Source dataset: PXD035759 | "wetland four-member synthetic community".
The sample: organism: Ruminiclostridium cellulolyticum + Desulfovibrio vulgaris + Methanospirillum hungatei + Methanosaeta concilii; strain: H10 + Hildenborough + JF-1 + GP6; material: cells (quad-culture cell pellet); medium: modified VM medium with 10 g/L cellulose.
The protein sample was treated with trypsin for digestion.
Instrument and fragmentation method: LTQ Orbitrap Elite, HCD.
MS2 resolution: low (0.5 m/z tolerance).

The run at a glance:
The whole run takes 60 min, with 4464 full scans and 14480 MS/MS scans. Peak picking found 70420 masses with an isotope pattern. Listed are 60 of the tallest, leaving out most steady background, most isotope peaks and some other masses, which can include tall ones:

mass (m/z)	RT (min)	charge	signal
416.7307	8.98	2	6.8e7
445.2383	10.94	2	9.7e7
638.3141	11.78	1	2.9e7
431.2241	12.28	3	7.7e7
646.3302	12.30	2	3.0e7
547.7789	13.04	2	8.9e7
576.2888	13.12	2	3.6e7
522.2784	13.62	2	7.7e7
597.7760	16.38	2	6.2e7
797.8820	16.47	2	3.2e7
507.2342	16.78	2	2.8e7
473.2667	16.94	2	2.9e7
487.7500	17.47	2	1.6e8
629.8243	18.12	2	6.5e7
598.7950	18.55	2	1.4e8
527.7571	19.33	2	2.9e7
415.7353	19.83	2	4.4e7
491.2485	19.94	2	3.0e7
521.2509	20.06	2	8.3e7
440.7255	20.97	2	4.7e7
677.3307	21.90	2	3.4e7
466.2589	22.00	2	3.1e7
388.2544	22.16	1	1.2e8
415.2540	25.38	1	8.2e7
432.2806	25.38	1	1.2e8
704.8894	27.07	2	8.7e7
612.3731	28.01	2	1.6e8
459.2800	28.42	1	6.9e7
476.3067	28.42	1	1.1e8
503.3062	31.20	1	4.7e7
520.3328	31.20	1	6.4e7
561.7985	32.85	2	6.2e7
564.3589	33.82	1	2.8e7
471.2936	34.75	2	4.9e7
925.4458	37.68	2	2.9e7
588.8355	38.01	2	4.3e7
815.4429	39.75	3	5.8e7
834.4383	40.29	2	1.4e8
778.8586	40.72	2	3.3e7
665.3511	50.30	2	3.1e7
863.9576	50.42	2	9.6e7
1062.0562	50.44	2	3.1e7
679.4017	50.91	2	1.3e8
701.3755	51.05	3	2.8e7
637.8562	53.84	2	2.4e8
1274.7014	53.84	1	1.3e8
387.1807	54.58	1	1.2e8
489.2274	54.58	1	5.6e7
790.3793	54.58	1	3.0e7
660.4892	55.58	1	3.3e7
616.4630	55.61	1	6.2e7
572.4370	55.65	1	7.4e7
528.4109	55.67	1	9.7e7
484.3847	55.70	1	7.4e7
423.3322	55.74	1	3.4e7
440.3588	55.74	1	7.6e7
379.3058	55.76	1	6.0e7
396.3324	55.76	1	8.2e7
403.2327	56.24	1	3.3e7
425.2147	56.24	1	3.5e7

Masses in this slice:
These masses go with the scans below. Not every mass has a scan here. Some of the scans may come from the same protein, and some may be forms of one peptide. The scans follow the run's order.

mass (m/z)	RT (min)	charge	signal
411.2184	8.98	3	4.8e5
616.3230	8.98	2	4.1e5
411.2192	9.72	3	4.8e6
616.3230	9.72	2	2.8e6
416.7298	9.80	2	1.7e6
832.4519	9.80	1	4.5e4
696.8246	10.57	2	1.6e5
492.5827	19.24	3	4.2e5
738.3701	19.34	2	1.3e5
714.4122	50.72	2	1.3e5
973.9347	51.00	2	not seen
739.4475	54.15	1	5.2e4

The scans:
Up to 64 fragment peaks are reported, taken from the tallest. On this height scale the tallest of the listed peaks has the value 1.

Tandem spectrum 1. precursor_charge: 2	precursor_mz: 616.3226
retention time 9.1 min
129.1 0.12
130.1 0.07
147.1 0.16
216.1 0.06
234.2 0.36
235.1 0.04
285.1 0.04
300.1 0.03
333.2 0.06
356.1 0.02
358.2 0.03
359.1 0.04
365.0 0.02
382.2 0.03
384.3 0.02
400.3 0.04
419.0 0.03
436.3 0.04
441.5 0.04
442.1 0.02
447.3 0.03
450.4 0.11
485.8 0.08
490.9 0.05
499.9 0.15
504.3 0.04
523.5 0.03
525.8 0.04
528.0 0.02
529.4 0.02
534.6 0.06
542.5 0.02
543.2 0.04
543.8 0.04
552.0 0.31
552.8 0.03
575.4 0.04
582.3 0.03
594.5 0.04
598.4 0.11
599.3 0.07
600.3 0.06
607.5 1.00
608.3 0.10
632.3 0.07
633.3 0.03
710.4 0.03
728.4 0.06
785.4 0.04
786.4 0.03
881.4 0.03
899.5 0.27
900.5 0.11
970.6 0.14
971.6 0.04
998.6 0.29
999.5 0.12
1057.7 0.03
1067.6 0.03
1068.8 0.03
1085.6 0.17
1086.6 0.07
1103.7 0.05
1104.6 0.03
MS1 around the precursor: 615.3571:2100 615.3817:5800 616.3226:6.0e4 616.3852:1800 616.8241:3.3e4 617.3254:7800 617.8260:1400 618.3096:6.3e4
Best candidate: EGGRTVGAGNVSK
Match confidence: firm, 99%
Close rivals: none
From: Elongation factor Tu (tuf, B8I5N8)
Identified fragments:
147.1	y1
234.2	y2
333.2	y3
447.3	y4
504.3	y5
575.4	y6
632.3	y7
552.0	y12++
400.3	b4
600.3	b6
728.4	b8
785.4	b9
899.5	b10
450.4	b10++
998.6	b11
499.9	b11++
1085.6	b12
129.1	y1-H2O
485.8	y10-H2O++
382.2	b4-H2O
582.3	b6-H2O
710.4	b8-H2O
881.4	b10-H2O
1067.6	b12-H2O
970.6	y10-H2O or a11
607.5	p-H2O++
633.3	y7 M+1
900.5	b10 M+1
999.5	b11 M+1
1086.6	b12 M+1

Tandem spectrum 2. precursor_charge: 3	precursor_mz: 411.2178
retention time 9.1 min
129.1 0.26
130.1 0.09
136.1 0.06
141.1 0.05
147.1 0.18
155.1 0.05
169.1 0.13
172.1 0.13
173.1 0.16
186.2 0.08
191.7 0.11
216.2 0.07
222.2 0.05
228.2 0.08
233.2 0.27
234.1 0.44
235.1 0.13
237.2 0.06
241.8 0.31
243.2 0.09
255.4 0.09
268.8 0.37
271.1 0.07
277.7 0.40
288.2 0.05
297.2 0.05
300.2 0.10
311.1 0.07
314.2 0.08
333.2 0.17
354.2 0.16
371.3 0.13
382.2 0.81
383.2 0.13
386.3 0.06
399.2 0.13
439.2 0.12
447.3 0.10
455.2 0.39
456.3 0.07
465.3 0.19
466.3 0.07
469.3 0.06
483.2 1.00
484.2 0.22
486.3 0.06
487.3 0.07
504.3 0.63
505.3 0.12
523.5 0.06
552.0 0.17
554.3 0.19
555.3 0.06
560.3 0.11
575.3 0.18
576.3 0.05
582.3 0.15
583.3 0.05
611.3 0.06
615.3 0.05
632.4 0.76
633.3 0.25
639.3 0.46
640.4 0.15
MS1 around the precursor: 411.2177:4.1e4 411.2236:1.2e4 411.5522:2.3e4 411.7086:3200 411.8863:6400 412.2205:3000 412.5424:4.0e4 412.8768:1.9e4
Same neutral mass as scan 1, in a different charge state and at about the same time. The peaks in common include scan 1's y1, y2, y3, y4, y5, y6, y7 and y12++.
Best candidate: EGGRTVGAGNVSK
Match confidence: firm, 99%
Close rivals: none
From: Elongation factor Tu (tuf, B8I5N8)
Identified fragments:
147.1	y1
234.1	y2
333.2	y3
447.3	y4
504.3	y5
575.3	y6
288.2	y6++
632.4	y7
523.5	y11++
552.0	y12++
129.1	y1-H2O
615.3	y7-NH3
169.1	b2-H2O
382.2	b4-H2O
483.2	b5-H2O
582.3	b6-H2O
639.3	b7-H2O
505.3	y5 M+1
576.3	y6 M+1
633.3	y7 M+1
640.4	b7-H2O M+1

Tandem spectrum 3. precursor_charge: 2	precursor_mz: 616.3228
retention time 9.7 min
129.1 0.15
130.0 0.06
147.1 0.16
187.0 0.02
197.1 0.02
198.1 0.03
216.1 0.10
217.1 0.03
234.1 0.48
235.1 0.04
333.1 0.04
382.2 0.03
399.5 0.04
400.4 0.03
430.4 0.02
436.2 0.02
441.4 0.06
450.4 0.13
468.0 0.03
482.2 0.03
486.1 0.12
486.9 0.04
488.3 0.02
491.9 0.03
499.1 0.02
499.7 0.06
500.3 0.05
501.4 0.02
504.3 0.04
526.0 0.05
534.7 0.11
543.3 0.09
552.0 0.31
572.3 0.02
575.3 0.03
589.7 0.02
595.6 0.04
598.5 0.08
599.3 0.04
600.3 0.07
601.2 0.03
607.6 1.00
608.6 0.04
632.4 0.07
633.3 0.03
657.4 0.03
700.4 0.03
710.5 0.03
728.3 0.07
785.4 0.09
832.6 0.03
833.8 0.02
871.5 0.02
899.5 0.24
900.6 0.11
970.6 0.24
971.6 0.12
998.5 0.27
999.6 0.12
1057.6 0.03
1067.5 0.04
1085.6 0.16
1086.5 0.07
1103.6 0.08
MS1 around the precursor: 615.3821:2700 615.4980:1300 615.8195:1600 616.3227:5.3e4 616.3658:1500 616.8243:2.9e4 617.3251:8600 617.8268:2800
The same precursor as scan 1. The peaks in common include scan 1's b12, y1, y2, y3, y5, y6, y7 and y12++.
Best candidate: EGGRTVGAGNVSK
Match confidence: firm, 99%
Close rivals: none
From: Elongation factor Tu (tuf, B8I5N8)
Identified fragments:
147.1	y1
234.1	y2
333.1	y3
504.3	y5
575.3	y6
632.4	y7
832.6	y9
552.0	y12++
187.0	b2
600.3	b6
657.4	b7
728.3	b8
785.4	b9
899.5	b10
450.4	b10++
998.5	b11
1085.6	b12
129.1	y1-H2O
970.6	y10-H2O
382.2	b4-H2O
710.5	b8-H2O
1067.5	b12-H2O
216.1	a3
572.3	a6
700.4	a8
871.5	a10
1057.6	a12
607.6	p-H2O++
601.2	b6 M+1
633.3	y7 M+1
900.6	b10 M+1
999.6	b11 M+1
1086.5	b12 M+1

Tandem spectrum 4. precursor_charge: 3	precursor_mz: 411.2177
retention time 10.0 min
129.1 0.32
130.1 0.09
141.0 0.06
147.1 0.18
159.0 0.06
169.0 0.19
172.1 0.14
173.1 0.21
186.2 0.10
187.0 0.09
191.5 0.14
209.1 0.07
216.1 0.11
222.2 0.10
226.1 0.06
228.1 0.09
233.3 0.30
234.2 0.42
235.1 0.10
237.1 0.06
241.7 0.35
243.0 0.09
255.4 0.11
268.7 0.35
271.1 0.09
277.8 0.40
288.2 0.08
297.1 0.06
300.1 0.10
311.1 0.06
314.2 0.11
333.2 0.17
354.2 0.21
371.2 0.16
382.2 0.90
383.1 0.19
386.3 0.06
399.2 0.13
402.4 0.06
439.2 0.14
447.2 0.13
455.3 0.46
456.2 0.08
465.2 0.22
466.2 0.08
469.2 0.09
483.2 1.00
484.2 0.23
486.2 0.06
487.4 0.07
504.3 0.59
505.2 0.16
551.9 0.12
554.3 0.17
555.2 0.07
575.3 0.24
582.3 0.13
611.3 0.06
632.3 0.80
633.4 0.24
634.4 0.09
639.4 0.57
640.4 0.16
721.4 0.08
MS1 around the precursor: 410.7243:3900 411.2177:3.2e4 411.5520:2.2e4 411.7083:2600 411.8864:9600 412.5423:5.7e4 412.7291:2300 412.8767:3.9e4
Same neutral mass as scan 3, at another charge and at about the same time. The peaks in common include that scan's y1, y2, y3, y5, y6, y7 and y12++.
Best candidate: EGGRTVGAGNVSK
Match confidence: firm, 99%
Close rivals: none
From: Elongation factor Tu (tuf, B8I5N8)
Identified fragments:
147.1	y1
234.2	y2
333.2	y3
447.2	y4
504.3	y5
575.3	y6
288.2	y6++
632.3	y7
551.9	y12++
129.1	y1-H2O
226.1	b3-H2O
382.2	b4-H2O
483.2	b5-H2O
582.3	b6-H2O
159.0	a2
216.1	a3 or y2-H2O
505.2	y5 M+1
633.4	y7 M+1

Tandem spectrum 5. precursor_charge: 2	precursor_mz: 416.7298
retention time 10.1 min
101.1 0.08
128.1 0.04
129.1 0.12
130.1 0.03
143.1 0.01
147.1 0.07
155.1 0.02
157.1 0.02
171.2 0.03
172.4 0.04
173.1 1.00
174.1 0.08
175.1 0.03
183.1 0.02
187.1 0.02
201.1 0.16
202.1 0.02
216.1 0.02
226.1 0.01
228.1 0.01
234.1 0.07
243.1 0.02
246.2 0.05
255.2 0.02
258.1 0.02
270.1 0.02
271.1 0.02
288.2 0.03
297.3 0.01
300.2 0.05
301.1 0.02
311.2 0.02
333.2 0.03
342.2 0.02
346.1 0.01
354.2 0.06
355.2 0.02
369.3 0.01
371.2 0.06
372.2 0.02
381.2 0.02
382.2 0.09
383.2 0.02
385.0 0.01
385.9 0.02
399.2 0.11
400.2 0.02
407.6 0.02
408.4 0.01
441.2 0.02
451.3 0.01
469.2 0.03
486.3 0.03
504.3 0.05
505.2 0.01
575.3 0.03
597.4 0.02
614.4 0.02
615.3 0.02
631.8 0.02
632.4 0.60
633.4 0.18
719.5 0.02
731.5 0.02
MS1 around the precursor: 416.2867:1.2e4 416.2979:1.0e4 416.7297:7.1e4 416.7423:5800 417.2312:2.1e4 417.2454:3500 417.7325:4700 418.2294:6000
Compared with scan 1, this peptide measures about 399.19 Da lighter. The peaks in common include scan 1's y1, y2, y3, y5, y6 and y7. Shifted by that mass: scan 1's b6 to 201.1 (b2 here).
Best candidate: TVGAGNVSK
Match confidence: firm, 99%
Close rivals: none
From: Elongation factor Tu (tuf, B8I5N8)
Identified fragments:
147.1	y1
234.1	y2
333.2	y3
504.3	y5
575.3	y6
288.2	y6++
632.4	y7
731.5	y8
201.1	b2
129.1	y1-H2O
486.3	y5-H2O
615.3	y7-NH3
311.2	b4-H2O
173.1	a2
505.2	y5 M+1
633.4	y7 M+1

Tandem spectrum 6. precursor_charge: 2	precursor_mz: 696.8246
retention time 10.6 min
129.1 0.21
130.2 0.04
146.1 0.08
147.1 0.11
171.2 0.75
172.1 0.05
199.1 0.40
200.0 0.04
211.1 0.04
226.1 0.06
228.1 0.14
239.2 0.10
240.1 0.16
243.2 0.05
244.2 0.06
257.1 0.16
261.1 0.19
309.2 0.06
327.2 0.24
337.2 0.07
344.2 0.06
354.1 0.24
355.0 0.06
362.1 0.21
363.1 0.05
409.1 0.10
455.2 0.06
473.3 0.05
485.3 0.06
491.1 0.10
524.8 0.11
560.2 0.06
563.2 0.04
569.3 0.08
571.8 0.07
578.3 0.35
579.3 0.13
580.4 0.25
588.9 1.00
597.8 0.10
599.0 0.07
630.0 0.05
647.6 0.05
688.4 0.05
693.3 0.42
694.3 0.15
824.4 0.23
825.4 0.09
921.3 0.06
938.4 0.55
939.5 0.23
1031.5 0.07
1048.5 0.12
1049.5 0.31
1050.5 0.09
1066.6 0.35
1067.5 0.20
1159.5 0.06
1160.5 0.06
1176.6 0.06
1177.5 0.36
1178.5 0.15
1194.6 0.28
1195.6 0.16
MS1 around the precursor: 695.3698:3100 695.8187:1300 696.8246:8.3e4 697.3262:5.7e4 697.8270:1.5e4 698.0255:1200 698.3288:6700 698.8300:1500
Best candidate: VVQQNMDSETNK
Match confidence: firm, 99%
Close rivals: none
From: ATP synthase subunit b (atpF, B8I575)
Identified fragments:
147.1	y1
261.1	y2
362.1	y3
578.3	y5
693.3	y6
824.4	y7
938.4	y8
1066.6	y9
1194.6	y10
597.8	y10++
199.1	b2
327.2	b3
455.2	b4
569.3	b5
1031.5	b9
129.1	y1-H2O
243.2	y2-H2O
244.2	y2-NH3
344.2	y3-H2O
473.3	y4-H2O
560.2	y5-H2O
921.3	y8-NH3
1048.5	y9-H2O
524.8	y9-H2O++
1176.6	y10-H2O
1177.5	y10-NH3
588.9	y10-H2O++
309.2	b3-H2O
171.2	a2
363.1	y3 M+1
579.3	y5 M+1
694.3	y6 M+1
825.4	y7 M+1
939.5	y8 M+1
1067.5	y9 M+1
1178.5	y10-NH3 M+1
1195.6	y10 M+1

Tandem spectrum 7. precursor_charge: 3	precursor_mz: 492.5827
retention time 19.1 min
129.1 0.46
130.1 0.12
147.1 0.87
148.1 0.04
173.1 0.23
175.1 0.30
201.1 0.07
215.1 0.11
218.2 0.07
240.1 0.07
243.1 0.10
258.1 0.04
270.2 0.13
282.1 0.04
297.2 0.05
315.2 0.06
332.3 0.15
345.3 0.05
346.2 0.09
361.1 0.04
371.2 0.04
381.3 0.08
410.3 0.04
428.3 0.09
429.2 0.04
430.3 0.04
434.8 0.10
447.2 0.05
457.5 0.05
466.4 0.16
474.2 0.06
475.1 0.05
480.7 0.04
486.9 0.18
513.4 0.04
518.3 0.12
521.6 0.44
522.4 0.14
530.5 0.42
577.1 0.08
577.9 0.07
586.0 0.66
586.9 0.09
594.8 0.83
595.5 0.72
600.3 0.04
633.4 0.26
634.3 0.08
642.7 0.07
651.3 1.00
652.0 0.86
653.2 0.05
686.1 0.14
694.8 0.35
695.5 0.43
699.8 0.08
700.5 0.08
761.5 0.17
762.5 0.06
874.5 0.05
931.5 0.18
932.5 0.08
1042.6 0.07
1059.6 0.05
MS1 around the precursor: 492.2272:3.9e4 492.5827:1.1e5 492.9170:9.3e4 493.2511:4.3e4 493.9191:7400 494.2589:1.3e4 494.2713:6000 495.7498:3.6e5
Best candidate: SSIEQGLKDADNAK
Match confidence: firm, 99%
Close rivals: none
From: ATP synthase subunit b (atpF, B8I575)
Identified fragments:
147.1	y1
218.2	y2
332.3	y3
447.2	y4
518.3	y5
633.4	y6
761.5	y7
381.3	y7++
874.5	y8
931.5	y9
466.4	y9++
1059.6	y10
530.5	y10++
594.8	y11++
651.3	y12++
434.8	y12+++
694.8	y13++
175.1	b2
129.1	y1-H2O
201.1	y2-NH3
315.2	y3-NH3
430.3	y4-NH3
586.0	y11-H2O++
686.1	y13-H2O++
270.2	b3-H2O
486.9	p-H2O+++
634.3	y6 M+1
762.5	y7 M+1
932.5	y9 M+1

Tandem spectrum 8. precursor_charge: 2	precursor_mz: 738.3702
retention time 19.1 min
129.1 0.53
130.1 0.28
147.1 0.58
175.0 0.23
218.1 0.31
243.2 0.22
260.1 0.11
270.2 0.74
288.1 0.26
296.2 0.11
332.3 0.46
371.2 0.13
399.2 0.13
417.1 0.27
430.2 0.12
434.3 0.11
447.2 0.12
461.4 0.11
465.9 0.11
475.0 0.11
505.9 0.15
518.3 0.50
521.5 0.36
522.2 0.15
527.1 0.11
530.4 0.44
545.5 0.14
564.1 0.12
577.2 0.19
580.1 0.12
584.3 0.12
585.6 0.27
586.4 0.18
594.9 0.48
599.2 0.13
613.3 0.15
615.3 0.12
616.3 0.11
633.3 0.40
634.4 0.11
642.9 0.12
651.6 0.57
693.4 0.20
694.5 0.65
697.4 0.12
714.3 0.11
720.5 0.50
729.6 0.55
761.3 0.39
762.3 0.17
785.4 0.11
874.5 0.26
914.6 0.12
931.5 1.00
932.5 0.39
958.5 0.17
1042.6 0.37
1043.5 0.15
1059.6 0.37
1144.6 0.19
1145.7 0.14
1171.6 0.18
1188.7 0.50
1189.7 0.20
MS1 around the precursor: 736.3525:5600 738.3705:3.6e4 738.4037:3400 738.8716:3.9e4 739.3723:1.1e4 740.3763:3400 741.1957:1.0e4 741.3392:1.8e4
The same neutral mass as scan 7, in a different charge state and at about the same time. Shared peaks include that scan's y6, y7, y8, y9, y10, y10++, y11++ and y12++.
Best candidate: SSIEQGLKDADNAK
Match confidence: firm, 99%
Close rivals: none
From: ATP synthase subunit b (atpF, B8I575)
Identified fragments:
218.1	y2
332.3	y3
447.2	y4
518.3	y5
633.3	y6
761.3	y7
874.5	y8
931.5	y9
1059.6	y10
530.4	y10++
1188.7	y11
594.9	y11++
651.6	y12++
175.0	b2
288.1	b3
417.1	b4
958.5	b9
1144.6	b11
129.1	y1-H2O
430.2	y4-NH3
615.3	y6-H2O
1171.6	y11-NH3
270.2	b3-H2O
399.2	b4-H2O
584.3	b6-H2O
697.4	b7-H2O
260.1	a3
147.1	y1 or a2
729.6	p-H2O++
634.4	y6 M+1
762.3	y7 M+1
932.5	y9 M+1
1145.7	b11 M+1
1189.7	y11 M+1

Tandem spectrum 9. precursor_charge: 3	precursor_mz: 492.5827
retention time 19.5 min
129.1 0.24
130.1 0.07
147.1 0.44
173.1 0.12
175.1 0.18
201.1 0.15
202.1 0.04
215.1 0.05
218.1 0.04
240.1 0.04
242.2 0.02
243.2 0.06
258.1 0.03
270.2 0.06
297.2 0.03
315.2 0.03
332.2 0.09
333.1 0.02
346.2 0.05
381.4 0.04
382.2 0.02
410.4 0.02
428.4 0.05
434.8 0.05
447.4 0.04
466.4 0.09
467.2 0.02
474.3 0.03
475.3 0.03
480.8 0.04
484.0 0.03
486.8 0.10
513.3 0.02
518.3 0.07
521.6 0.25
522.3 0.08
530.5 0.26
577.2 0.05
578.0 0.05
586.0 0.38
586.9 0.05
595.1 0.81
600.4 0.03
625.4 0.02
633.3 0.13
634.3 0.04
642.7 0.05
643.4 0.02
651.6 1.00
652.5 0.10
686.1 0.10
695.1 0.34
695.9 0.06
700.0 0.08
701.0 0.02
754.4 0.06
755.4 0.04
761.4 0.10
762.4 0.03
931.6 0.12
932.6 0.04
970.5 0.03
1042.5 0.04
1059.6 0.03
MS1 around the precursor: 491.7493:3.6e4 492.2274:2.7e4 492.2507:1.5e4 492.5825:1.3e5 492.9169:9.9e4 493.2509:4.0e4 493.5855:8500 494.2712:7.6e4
The same precursor as scan 7 and at about the same time. Recurring here: that scan's y7++, y9, y9++, y10, y10++, y11++, y12++ and y13++.
Best candidate: SSIEQGLKDADNAK
Match confidence: firm, 99%
Close rivals: none
From: ATP synthase subunit b (atpF, B8I575)
Identified fragments:
218.1	y2
332.2	y3
447.4	y4
518.3	y5
633.3	y6
761.4	y7
381.4	y7++
931.6	y9
466.4	y9++
1059.6	y10
530.5	y10++
595.1	y11++
651.6	y12++
695.1	y13++
175.1	b2
129.1	y1-H2O
201.1	y2-NH3
315.2	y3-NH3
1042.5	y10-NH3
586.0	y11-H2O++
686.1	y13-H2O++
270.2	b3-H2O
147.1	y1 or a2
486.8	p-H2O+++
634.3	y6 M+1
762.4	y7 M+1
932.6	y9 M+1

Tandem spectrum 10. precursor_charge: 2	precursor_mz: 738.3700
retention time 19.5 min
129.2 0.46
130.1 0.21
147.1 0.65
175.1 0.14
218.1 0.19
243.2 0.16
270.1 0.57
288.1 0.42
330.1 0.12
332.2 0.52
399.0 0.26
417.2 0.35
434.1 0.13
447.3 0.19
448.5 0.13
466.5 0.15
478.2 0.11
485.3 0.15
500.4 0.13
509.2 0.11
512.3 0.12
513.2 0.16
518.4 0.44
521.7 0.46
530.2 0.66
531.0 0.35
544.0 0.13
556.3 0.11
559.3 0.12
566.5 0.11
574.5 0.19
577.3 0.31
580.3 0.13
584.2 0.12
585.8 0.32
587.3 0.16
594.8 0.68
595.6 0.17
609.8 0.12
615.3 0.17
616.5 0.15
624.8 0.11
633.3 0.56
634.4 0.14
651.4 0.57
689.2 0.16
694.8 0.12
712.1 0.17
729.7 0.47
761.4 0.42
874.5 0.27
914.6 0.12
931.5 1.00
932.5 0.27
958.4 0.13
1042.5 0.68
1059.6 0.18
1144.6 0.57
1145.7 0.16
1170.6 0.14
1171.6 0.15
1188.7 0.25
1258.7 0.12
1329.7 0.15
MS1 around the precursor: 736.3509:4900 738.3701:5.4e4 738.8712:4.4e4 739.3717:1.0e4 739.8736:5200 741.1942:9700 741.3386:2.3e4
Same precursor as scan 8 and at about the same time. Shared peaks include that scan's y7, y8, y9, y10, y10++, y11, y11++ and y12++.
Best candidate: SSIEQGLKDADNAK
Match confidence: firm, 99%
Close rivals: none
From: ATP synthase subunit b (atpF, B8I575)
Identified fragments:
218.1	y2
332.2	y3
447.3	y4
518.4	y5
633.3	y6
761.4	y7
874.5	y8
931.5	y9
466.5	y9++
1059.6	y10
530.2	y10++
1188.7	y11
594.8	y11++
651.4	y12++
694.8	y13++
175.1	b2
288.1	b3
417.2	b4
958.4	b9
1144.6	b11
1258.7	b12
1329.7	b13
129.2	y1-H2O
615.3	y6-H2O
1042.5	y10-NH3
1170.6	y11-H2O
1171.6	y11-NH3
270.1	b3-H2O
584.2	b6-H2O
147.1	a2 or y1
729.7	p-H2O++
634.4	y6 M+1
932.5	y9 M+1
1145.7	b11 M+1

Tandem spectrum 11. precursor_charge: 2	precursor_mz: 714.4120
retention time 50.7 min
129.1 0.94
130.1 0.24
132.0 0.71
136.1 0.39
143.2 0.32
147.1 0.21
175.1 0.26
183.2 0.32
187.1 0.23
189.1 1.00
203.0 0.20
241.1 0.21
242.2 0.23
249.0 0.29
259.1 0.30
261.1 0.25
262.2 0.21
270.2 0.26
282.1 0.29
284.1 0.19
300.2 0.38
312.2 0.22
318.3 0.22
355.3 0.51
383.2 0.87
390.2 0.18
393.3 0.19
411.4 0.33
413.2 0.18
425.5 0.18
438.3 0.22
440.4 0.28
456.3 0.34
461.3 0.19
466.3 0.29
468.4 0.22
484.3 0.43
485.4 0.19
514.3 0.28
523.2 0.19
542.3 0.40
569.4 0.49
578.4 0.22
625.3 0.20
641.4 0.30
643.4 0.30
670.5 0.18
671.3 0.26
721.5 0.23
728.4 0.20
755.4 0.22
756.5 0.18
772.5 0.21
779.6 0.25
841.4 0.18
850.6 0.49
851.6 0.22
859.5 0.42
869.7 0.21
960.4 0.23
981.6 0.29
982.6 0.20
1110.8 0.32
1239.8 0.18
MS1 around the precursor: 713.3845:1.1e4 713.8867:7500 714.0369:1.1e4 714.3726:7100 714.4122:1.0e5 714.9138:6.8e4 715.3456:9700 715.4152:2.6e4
Best candidate: IKLITPIAMEEGL
Match confidence: firm, 99%
Close rivals: none
From: Elongation factor Tu (tuf, B8I5N8)
Identified fragments:
132.0	y1
189.1	y2
318.3	y3
578.4	y5
859.5	y8
960.4	y9
242.2	b2
355.3	b3
468.4	b4
569.4	b5
779.6	b7
850.6	b8
981.6	b9
1110.8	b10
1239.8	b11
841.4	y8-H2O
440.4	a4
851.6	b8 M+1
982.6	b9 M+1

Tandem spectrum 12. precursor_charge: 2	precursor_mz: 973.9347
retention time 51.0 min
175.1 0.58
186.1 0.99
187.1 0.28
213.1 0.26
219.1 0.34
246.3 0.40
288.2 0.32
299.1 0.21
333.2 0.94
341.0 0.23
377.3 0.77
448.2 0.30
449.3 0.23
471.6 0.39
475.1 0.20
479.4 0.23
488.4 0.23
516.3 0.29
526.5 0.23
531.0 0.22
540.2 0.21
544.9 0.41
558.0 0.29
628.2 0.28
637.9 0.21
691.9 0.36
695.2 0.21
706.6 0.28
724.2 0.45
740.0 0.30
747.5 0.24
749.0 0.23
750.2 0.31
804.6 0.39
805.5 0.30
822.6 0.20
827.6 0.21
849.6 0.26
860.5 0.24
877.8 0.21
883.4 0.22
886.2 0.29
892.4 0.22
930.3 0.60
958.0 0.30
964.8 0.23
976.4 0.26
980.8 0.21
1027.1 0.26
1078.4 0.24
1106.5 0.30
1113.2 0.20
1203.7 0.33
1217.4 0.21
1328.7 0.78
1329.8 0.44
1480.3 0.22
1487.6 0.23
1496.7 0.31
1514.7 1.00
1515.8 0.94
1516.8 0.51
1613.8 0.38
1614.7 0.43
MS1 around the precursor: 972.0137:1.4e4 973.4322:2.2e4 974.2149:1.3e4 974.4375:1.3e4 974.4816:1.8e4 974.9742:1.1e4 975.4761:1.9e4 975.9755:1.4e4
Best candidate: no confident match

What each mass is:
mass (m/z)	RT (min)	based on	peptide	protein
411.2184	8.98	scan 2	EGGRTVGAGNVSK	tuf
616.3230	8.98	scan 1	EGGRTVGAGNVSK	tuf
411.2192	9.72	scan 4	EGGRTVGAGNVSK	tuf
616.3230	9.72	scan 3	EGGRTVGAGNVSK	tuf
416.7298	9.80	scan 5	TVGAGNVSK	tuf
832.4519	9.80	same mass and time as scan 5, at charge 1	TVGAGNVSK	tuf
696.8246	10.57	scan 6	VVQQNMDSETNK	atpF
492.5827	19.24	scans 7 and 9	SSIEQGLKDADNAK	atpF
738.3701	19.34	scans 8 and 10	SSIEQGLKDADNAK	atpF
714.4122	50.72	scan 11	IKLITPIAMEEGL	tuf
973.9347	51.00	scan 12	not assigned	-
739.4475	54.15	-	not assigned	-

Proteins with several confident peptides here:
- Scans 1, 2, 3, 4, 5 and 11: 3 peptides of Elongation factor Tu (tuf, B8I5N8). These scans cover residues 367-379 and 385-397 of its 400 residues.
- Scans 6, 7, 8, 9 and 10: 2 peptides of ATP synthase subunit b (atpF, B8I575). These scans cover residues 40-53 and 137-148 of its 161 residues.